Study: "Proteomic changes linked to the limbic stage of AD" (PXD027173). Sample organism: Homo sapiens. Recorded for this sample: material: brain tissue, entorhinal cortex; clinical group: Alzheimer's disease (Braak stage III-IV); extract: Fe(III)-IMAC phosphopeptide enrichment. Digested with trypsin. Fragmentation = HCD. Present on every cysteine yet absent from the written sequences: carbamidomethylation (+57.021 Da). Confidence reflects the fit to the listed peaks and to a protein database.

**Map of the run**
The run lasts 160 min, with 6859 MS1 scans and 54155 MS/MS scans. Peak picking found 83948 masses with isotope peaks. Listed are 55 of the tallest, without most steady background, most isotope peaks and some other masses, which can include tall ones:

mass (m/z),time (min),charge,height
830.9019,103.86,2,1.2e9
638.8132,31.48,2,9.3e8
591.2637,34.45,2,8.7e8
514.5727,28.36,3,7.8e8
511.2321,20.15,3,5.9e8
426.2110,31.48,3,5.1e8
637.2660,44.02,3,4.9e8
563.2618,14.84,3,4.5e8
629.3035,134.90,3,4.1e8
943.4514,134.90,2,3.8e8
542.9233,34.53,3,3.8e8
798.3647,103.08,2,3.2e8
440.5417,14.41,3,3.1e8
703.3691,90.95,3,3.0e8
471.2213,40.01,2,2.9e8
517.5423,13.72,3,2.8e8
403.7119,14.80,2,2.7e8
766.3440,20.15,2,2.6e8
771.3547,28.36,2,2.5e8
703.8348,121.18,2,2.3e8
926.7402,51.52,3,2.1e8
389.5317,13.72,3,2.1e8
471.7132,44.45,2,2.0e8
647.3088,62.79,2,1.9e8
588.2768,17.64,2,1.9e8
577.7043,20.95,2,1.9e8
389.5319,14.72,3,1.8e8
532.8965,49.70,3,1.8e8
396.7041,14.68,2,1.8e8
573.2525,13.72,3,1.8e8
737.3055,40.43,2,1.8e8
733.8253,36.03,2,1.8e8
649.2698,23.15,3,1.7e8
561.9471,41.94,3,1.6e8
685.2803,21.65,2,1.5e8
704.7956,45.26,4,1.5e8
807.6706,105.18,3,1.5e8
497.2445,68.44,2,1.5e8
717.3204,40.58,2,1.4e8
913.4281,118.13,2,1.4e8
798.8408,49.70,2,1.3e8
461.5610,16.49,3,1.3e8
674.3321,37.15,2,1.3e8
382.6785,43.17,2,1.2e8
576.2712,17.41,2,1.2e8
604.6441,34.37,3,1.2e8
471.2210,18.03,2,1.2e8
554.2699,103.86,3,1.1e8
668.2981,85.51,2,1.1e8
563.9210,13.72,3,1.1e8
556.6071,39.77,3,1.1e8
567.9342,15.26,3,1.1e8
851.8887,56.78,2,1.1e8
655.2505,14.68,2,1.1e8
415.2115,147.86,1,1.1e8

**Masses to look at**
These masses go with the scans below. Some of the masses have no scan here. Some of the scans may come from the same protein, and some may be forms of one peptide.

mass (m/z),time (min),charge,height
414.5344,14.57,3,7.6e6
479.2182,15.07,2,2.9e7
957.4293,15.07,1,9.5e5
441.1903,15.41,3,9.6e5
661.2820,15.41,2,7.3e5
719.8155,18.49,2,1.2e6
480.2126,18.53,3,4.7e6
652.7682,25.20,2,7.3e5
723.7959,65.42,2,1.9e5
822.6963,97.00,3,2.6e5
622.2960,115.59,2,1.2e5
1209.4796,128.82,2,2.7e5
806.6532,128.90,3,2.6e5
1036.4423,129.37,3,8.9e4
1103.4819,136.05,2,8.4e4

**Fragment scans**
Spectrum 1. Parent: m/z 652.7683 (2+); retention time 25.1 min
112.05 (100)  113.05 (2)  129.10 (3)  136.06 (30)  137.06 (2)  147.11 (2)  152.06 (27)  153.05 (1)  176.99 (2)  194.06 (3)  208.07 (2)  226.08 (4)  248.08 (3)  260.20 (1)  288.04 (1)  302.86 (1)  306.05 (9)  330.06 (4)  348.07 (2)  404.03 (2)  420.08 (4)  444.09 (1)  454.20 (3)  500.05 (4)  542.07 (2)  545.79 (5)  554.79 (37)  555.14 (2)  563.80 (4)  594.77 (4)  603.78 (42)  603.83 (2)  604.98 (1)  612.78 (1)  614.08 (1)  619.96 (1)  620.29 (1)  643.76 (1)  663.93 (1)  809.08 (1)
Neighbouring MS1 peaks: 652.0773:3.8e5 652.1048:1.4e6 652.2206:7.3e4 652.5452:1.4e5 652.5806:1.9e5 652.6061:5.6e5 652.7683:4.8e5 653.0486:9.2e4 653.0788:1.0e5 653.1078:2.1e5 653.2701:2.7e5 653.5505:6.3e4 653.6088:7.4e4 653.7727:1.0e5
Match: (pyro)-QRADS(ph)KES(ph)LK, probability 0.90
From: Microtubule-associated protein 1A (MAP1A, P78559)
Annotation: p-H3PO4^2 = 603.78; y1-H2O = 129.10; b4 = 454.20; y1 = 147.11; p-H2O^2 = 643.76; y2 = 260.20

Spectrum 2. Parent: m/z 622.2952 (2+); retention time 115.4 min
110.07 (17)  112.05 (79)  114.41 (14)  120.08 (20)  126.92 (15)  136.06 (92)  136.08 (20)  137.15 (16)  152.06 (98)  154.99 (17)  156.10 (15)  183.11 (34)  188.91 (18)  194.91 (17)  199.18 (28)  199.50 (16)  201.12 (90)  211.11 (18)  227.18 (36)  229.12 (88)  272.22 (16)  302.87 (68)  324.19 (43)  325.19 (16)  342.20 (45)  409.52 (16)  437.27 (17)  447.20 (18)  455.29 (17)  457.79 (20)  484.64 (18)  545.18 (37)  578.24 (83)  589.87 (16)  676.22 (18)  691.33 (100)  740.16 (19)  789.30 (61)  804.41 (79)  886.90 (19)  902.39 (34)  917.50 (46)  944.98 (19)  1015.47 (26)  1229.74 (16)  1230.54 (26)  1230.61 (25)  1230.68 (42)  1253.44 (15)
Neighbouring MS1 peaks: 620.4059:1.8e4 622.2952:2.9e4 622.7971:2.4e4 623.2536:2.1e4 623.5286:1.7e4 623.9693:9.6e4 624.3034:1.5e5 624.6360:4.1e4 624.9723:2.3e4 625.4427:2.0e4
Match: EVLLLMS(ph)ACK, probability 0.99
From: Isoform 2 of Synaptoporin (SYNPR, Q8TBG9-2) (or a close relative)
Annotation: y6-H3PO4 = 691.33; a2 = 201.12; b2 = 229.12; y5-H3PO4 = 578.24; y7-H3PO4 = 804.41; y6 = 789.30; y8-H3PO4 = 917.50; b3 = 342.20; b3-H2O = 324.19; y4 = 545.18; int(LL) = 227.18; y7 = 902.39; int(LL-CO) = 199.18; y8 = 1015.47; b2-H2O = 211.11; y4-H3PO4 = 447.20; y5 = 676.22; b4 = 455.29; b4-H2O = 437.27

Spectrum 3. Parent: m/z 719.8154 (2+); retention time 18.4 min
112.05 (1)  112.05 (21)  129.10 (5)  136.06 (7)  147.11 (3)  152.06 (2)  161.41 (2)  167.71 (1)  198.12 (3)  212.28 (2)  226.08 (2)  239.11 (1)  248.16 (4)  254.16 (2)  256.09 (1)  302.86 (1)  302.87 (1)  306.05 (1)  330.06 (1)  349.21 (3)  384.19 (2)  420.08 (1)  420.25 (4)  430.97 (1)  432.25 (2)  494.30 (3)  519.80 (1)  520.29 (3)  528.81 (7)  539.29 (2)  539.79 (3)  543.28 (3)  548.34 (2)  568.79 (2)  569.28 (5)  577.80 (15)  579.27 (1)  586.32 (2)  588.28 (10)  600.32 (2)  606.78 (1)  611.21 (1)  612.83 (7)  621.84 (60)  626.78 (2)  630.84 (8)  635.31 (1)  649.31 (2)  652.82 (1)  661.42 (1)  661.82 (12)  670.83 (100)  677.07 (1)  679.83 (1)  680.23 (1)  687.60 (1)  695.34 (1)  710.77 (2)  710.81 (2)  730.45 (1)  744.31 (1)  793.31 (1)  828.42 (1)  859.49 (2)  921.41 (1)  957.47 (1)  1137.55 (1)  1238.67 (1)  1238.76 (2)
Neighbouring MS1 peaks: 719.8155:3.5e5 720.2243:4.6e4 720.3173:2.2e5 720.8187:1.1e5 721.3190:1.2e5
Match: ADS(ph)KES(ph)LKATTK, probability 0.99
From: Microtubule-associated protein 1A (MAP1A, P78559)
Annotation: p-H3PO4^2 = 670.83; y10-H3PO4^2 = 577.80; y1-H2O = 129.10; y2 = 248.16; y4 = 420.25; y9^2 = 543.28; y1 = 147.11; y9-H3PO4^2 = 494.30; y3 = 349.21; p-H2O^2 = 710.81; y5 = 548.34; y8-H3PO4 = 859.49; b4-H3PO4 = 384.19; y10^2 = 626.78; b5 = 611.21; y7-H3PO4 = 730.45; y8 = 957.47; y6 = 661.42; b3-H3PO4 = 256.09; y7 = 828.42; b6-H3PO4 = 680.23; b8-H3PO4 = 921.41; y11-H3PO4^2 = 635.31; b7-H3PO4 = 793.31

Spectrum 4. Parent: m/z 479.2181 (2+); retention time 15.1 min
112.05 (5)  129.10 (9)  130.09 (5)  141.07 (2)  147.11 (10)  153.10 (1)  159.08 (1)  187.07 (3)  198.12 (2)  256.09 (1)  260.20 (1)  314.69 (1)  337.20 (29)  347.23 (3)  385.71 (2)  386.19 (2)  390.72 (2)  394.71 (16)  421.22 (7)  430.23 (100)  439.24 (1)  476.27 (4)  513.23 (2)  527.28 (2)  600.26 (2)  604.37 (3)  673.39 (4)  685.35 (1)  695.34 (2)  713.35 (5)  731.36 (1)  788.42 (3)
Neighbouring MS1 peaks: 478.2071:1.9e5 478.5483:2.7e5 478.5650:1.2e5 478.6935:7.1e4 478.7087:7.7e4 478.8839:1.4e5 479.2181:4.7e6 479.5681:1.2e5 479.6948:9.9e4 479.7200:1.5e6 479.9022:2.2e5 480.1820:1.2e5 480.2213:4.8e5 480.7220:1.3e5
Compared with scan 3, this peptide measures about 481.19 Da lighter. The peaks in common include that scan's y1. Shifted by that mass, divided by the ion's charge: scan 3's y7 to 347.23 (y3 here), y8 to 476.27 (y4 here), y10^2 to 386.19 (y6^2 here).
Match: ADS(ph)KESLK, probability 0.99
From: Microtubule-associated protein 1A (MAP1A, P78559)
Annotation: p-H3PO4^2 = 430.23; y6-H3PO4^2 = 337.20; y7-H3PO4^2 = 394.71; y1 = 147.11; y1-H2O = 129.10; b7-H3PO4 = 713.35; y1-NH3 = 130.09; y4 = 476.27; y6-H3PO4 = 673.39; y7-H3PO4 = 788.42; y3 = 347.23; b2 = 187.07; y5 = 604.37; y6^2 = 386.19; b5-H3PO4 = 513.23; b6-H3PO4 = 600.26; a2 = 159.08; b3-H3PO4 = 256.09; y2 = 260.20

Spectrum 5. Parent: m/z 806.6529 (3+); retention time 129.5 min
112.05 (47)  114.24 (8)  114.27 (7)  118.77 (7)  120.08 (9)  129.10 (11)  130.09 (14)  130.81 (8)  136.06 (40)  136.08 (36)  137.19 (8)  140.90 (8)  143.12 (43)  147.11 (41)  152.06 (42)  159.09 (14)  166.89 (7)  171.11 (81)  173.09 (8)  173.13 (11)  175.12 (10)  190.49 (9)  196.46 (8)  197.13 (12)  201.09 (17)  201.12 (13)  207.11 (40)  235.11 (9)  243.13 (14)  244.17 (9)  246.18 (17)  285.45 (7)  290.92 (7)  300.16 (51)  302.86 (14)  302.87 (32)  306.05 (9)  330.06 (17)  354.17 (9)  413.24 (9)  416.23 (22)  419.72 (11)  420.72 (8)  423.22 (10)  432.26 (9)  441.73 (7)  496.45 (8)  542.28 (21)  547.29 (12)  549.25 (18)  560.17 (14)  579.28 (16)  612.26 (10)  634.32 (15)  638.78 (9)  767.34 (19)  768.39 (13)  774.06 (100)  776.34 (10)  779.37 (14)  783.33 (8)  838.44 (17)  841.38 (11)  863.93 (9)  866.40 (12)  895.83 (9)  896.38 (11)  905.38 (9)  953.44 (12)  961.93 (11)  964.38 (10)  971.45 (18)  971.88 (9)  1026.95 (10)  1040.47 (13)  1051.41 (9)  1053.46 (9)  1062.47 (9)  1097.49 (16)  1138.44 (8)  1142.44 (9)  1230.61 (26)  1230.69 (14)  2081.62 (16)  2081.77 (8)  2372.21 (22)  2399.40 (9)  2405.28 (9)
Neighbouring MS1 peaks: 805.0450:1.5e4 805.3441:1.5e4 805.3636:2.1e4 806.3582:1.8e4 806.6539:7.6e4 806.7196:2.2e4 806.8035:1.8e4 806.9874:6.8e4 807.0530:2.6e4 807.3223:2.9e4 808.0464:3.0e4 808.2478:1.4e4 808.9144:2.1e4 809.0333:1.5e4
Match: VAELEEEQS(ph)QGSSS(ph)YSDWVK, probability 0.85 or VAELEEEQS(ph)QGSSSYS(ph)DWVK, probability 0.05 or VAELEEEQS(ph)QGS(ph)SSYSDWVK, probability 0.05
The peaks do not settle the modification site.
From: Microtubule-associated protein 1A (MAP1A, P78559)
Annotation under the best match: b2 = 171.11; b3 = 300.16; a2 = 143.12; y1 = 147.11; immonium Y = 136.08; b5 = 542.28; y10-H3PO4^2 = 549.25; y2 = 246.18; y10-H3PO4 = 1097.49; y5 = 634.32; immonium W = 159.09; y1-NH3 = 130.09; y6-H2O = 779.37; y9-H3PO4 = 1040.47; y8-H3PO4 = 953.44; y7-H3PO4 = 866.40; y4 = 547.29; y1-H2O = 129.10; y7 = 964.38; y3 = 432.26; y8 = 1051.41; b4 = 413.24; y9 = 1138.44

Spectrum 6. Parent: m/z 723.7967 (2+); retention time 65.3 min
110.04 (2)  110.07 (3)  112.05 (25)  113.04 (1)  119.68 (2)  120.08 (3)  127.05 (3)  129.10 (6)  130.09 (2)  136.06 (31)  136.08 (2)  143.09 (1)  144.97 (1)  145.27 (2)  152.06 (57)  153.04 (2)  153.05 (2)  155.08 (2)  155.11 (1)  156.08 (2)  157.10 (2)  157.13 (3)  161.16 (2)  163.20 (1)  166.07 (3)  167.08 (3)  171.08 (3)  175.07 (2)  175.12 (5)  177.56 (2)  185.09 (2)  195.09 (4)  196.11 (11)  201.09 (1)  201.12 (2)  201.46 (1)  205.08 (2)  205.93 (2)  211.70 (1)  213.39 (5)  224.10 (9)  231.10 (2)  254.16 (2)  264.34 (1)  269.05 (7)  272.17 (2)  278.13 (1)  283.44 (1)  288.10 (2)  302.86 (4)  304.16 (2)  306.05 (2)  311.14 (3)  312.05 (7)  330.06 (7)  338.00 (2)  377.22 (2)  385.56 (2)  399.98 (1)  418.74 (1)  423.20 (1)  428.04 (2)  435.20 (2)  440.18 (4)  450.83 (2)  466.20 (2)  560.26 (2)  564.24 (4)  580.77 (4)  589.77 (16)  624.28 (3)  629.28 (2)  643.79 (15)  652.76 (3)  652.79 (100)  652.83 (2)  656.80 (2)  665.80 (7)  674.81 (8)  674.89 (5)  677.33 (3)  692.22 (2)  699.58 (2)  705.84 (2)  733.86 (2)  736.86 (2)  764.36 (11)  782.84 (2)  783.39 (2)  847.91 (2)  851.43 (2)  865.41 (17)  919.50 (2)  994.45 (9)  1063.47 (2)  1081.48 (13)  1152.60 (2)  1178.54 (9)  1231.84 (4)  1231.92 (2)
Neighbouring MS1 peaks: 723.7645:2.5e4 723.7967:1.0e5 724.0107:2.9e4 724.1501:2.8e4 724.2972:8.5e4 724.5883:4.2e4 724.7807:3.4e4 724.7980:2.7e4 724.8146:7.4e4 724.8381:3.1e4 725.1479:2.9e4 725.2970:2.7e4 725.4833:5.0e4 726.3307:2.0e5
Match: TS(ph)PSETSLEMER, probability 0.95
From: Osmosensitive cation channel TMEM63C (TMEM63C, Q9P1W3)
Annotation: y7 = 865.41; y10^2 = 589.77; y9 = 1081.48; y6 = 764.36; y8 = 994.45; y10 = 1178.54; p-H3PO4^2 = 674.81; b2 = 269.05; y1 = 175.12; y10-H2O^2 = 580.77; y4 = 564.24; b2-H3PO4 = 171.08; y11-H3PO4^2 = 624.28; y5 = 677.33; y3 = 435.20; y9-H2O = 1063.47; y2 = 304.16

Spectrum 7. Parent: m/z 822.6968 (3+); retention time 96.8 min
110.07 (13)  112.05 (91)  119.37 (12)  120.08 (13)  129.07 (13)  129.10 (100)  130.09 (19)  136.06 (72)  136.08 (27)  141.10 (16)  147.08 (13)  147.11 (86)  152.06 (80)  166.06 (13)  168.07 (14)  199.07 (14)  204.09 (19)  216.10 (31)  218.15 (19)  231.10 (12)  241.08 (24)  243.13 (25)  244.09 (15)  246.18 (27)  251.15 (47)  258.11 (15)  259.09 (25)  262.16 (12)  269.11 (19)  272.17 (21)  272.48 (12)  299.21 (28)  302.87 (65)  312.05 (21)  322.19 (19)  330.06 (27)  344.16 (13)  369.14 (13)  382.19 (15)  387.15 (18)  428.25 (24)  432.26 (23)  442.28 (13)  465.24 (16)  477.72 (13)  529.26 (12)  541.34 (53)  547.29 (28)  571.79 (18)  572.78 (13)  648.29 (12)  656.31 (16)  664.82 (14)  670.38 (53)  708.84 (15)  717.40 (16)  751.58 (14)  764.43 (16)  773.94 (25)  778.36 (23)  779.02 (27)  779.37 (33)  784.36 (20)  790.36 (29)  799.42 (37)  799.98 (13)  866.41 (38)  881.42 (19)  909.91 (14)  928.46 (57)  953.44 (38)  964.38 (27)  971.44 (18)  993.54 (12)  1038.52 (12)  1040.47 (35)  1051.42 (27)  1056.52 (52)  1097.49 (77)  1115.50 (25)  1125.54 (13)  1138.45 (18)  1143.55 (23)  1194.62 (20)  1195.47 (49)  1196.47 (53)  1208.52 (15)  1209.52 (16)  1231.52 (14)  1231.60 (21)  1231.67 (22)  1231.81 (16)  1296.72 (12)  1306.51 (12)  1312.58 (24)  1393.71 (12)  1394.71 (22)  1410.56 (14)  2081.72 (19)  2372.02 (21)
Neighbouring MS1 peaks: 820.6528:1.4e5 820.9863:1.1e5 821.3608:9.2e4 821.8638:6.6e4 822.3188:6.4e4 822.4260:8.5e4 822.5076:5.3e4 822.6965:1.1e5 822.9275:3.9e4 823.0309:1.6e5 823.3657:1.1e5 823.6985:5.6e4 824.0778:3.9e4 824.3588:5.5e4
Relative to scan 5, this peptide measures about 48.13 Da heavier. Recurring here: that scan's y1, y2, y3, y4, y7, y8 and y9.
Match: KVAELEEEQSQGSSSYS(ph)DWVK, probability 0.95
From: Microtubule-associated protein 1A (MAP1A, P78559)
Annotation: y1-H2O = 129.10; y1 = 147.11; y10-H3PO4 = 1097.49; b8 = 928.46; y10 isotope = 1196.47; b6 = 670.38; b5 = 541.34; b9 = 1056.52; y10 = 1195.47; y8-H3PO4 = 953.44; y7-H3PO4 = 866.41; b7 = 799.42; y9-H3PO4 = 1040.47; y6-H3PO4 = 779.37; b3 = 299.21; y4 = 547.29; y2 = 246.18; immonium Y = 136.08; y8 = 1051.42; y7 = 964.38; y12-H3PO4 = 1312.58; b4 = 428.25; y3 = 432.26; b10 = 1143.55; y1-NH3 = 130.09; y9 = 1138.45; int(EEQ) = 387.15; b3-H2O^2 = 141.10; b12-NH3^2 = 656.31; b12^2 = 664.82; y12 = 1410.56; int(QSQ) = 344.16; b10-H2O = 1125.54; int(EEQ-H2O) = 369.14; b9-H2O = 1038.52; b5-H2O^2 = 262.16; y11-NH3 = 1306.51

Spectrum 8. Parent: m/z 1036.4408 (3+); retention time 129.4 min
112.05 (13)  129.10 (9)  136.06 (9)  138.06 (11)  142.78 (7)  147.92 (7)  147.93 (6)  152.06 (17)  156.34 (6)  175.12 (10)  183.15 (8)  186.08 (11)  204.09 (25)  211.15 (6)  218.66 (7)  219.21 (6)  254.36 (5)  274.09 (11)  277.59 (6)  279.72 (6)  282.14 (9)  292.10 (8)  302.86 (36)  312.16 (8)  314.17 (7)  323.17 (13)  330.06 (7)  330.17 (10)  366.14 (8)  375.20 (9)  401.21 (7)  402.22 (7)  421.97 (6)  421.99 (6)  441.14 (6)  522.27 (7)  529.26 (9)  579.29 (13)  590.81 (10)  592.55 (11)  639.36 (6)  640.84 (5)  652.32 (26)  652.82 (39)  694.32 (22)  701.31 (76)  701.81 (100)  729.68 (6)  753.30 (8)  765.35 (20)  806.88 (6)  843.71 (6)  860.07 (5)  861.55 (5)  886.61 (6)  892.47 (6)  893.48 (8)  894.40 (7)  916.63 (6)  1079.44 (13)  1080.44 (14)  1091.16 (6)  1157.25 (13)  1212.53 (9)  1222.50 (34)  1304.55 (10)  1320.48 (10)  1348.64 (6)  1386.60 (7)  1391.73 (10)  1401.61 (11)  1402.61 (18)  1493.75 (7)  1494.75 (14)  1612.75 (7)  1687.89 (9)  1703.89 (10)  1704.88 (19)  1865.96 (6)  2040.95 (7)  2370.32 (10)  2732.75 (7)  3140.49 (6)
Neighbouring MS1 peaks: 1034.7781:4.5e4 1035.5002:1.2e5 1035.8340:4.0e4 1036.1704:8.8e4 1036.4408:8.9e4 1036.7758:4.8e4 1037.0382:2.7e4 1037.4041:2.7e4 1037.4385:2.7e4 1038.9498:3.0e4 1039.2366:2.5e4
Match: ESLAQGPDAAT(ph)TDELSSLGSDSEAN(deam)GFAER with an M+1 precursor, probability 0.75 or something else, probability 0.25
From: TBC1 domain family member 10A (TBC1D10A, Q9BXI6), if the peptide is right
Annotation: b12 = 1222.50; y6 = 694.32; y7 = 765.35; y10-NH3 isotope = 1080.44; y5 = 579.29; y10-NH3 = 1079.44; y1 = 175.12; b3 = 330.17; b5 = 529.26; y3 = 375.20; b3-H2O = 312.16; y8 = 894.40; y4 = 522.27

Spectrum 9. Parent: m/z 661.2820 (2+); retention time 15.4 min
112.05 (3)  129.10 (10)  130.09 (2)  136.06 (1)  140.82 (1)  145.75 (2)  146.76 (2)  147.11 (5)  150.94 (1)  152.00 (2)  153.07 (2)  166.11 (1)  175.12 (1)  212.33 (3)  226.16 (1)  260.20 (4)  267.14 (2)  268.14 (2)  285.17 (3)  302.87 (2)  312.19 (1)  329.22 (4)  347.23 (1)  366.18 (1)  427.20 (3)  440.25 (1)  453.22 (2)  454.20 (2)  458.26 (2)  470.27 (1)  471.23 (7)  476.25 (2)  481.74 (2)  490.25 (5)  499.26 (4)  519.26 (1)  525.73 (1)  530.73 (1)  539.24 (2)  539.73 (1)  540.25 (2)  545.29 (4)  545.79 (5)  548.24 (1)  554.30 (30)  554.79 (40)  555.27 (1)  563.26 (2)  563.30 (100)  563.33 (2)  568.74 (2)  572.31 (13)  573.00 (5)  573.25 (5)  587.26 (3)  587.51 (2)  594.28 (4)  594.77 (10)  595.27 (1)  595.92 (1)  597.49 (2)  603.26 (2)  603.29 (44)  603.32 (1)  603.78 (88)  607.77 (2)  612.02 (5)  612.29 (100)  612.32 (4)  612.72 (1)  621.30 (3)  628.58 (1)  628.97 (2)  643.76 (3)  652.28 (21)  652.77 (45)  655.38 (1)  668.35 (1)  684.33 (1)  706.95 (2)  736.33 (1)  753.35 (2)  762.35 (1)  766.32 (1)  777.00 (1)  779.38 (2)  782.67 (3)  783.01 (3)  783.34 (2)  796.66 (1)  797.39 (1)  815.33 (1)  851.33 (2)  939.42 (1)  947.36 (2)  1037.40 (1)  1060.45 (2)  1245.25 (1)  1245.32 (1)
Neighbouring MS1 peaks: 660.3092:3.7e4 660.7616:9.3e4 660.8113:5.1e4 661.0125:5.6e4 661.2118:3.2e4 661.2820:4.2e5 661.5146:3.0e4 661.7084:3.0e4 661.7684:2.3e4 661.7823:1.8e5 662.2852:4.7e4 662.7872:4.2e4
Against scan 1, this peptide measures about 17.03 Da heavier. The peaks in common include scan 1's y1 and y2. Shifted by that mass: scan 1's b4 to 471.23.
Match: QRADS(ph)KES(ph)LK, probability 0.99
From: Microtubule-associated protein 1A (MAP1A, P78559)
Annotation: p-H3PO4^2 = 612.29; p-NH3^2 = 652.77; p-H2O^2 = 652.28; y1-H2O = 129.10; b4 = 471.23; y1 = 147.11; y2 = 260.20; y3-H3PO4 = 329.22; y3 = 427.20; b2 = 285.17; b4-NH3 = 454.20; y6-H3PO4 = 753.35; y1-NH3 = 130.09; b9-H3PO4^2 = 539.24; b5-H3PO4 = 540.25; y6 = 851.33; y4-H3PO4 = 458.26; b4-H2O = 453.22; b2-NH3 = 268.14; b7-H3PO4 = 797.39; y5 = 684.33; b6-H3PO4 = 668.35; y8-H3PO4 = 939.42; y8 = 1037.40; b6 = 766.32

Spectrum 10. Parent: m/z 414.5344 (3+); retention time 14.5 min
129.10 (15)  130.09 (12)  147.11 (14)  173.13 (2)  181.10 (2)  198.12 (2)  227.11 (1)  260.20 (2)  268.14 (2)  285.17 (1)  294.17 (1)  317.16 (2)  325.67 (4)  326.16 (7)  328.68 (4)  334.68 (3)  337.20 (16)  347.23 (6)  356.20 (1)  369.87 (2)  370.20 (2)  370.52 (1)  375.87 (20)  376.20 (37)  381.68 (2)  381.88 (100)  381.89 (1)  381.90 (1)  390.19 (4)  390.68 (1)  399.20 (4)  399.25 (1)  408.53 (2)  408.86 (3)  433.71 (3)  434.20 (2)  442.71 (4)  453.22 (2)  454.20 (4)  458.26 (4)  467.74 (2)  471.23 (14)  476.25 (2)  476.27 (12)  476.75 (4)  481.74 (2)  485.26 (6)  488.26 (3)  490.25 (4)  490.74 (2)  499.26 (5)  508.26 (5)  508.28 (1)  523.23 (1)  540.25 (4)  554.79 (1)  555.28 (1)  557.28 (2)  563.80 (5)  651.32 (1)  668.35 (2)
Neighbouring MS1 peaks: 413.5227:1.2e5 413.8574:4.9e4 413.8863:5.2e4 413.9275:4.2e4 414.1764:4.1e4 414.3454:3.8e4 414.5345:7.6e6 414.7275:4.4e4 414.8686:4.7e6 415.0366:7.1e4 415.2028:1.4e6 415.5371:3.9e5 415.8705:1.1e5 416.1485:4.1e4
Relative to scan 9, this peptide measures about 79.97 Da lighter. Recurring here: that scan's b2, b4, y1 and y2. Moved by the same mass: that scan's y3 to 347.23.
Match: QRADS(ph)KESLK, probability 0.99
From: Microtubule-associated protein 1A (MAP1A, P78559)
Annotation: p-H3PO4^3 = 381.88; y6-H3PO4^2 = 337.20; y1-H2O = 129.10; b4 = 471.23; y1 = 147.11; y1-NH3 = 130.09; y4 = 476.27; y3 = 347.23; b9-H3PO4^2 = 499.26; b7-H3PO4^2 = 399.20; b4-NH3 = 454.20; b5-H3PO4 = 540.25; b8-H3PO4^2 = 442.71; y4-H2O = 458.26; b6-H3PO4^2 = 334.68; p-NH3^3 = 408.86; b2-NH3 = 268.14; b4-H2O = 453.22; y2 = 260.20; b6-H3PO4 = 668.35; p-H2O^3 = 408.53; b2 = 285.17; b3 = 356.20; y5-NH3^2 = 294.17; b4-H2O^2 = 227.11; y9-H3PO4^2 = 508.28

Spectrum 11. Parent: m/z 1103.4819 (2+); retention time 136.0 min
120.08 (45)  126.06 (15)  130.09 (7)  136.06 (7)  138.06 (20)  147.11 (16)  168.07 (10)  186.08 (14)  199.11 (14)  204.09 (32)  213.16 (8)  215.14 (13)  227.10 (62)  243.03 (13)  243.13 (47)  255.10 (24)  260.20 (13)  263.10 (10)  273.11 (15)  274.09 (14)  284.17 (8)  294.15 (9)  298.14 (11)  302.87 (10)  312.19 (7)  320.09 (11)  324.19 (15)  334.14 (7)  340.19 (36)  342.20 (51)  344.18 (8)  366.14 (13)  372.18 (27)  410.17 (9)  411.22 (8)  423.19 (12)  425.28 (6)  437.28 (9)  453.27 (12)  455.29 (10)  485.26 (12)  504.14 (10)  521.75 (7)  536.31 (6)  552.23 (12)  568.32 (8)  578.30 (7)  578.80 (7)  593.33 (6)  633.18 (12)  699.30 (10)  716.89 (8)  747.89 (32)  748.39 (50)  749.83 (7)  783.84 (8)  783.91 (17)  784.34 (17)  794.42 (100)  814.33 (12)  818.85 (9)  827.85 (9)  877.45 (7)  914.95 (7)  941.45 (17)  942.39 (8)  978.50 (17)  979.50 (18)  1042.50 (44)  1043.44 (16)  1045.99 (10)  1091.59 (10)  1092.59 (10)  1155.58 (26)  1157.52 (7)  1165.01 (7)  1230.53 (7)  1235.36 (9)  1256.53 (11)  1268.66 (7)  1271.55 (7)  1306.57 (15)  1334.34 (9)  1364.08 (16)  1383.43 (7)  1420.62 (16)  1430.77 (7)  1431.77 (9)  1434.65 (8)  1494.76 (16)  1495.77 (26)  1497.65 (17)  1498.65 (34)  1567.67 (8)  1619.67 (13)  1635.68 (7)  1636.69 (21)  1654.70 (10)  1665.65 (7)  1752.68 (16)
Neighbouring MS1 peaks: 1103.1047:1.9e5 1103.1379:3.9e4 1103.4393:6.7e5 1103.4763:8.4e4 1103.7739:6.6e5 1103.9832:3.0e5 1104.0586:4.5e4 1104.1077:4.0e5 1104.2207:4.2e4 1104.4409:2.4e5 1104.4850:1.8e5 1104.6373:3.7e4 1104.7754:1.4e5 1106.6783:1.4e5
Match: ELVLSS(ph)PEDLTQDFEEM(ox)K, probability 0.95
From: Microtubule-associated protein 1A (MAP1A, P78559)
Annotation: b3 = 342.20; b2 = 243.13; immonium F = 120.08; y12 = 1497.65; y1 = 147.11; y8 = 1043.44; b3-H2O = 324.19; a2 = 215.14; y4 = 552.23; y6 = 814.33; y3 = 423.19; y5 = 699.30; b4 = 455.29; b4-H2O = 437.28; y2 = 294.15; y7 = 942.39; y13-H3PO4^2 = 783.84; y1-NH3 = 130.09; y10 = 1271.55

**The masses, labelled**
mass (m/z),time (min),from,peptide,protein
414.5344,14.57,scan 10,QRADS(ph)KESLK,MAP1A
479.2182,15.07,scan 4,ADS(ph)KESLK,MAP1A
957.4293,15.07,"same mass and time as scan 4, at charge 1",ADS(ph)KESLK,MAP1A
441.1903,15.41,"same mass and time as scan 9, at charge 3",QRADS(ph)KES(ph)LK,MAP1A
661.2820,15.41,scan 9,QRADS(ph)KES(ph)LK,MAP1A
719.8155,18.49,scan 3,ADS(ph)KES(ph)LKATTK,MAP1A
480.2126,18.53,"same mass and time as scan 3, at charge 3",ADS(ph)KES(ph)LKATTK,MAP1A
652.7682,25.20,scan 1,(pyro)-QRADS(ph)KES(ph)LK,MAP1A
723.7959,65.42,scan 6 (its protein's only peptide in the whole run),TS(ph)PSETSLEMER,TMEM63C (rests on one peptide)
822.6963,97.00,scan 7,KVAELEEEQSQGSSSYS(ph)DWVK,MAP1A
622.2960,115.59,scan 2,EVLLLMS(ph)ACK,SYNPR (or a close relative)
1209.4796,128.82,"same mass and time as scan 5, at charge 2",VAELEEEQS(ph)QGSSS(ph)YSDWVK (site uncertain),MAP1A
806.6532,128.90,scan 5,VAELEEEQS(ph)QGSSS(ph)YSDWVK (site uncertain),MAP1A
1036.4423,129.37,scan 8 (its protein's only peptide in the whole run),ESLAQGPDAAT(ph)TDELSSLGSDSEAN(deam)GFAER with an M+1 precursor (uncertain),"TBC1D10A, if the peptide is right (rests on one peptide)"
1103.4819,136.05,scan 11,ELVLSS(ph)PEDLTQDFEEM(ox)K,MAP1A

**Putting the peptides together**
- Scans 1, 3, 4, 5, 7, 9, 10 and 11: 6 peptides of Microtubule-associated protein 1A (MAP1A, P78559). These scans cover residues 105-125, 315-328 and 522-539 of its 2803 residues.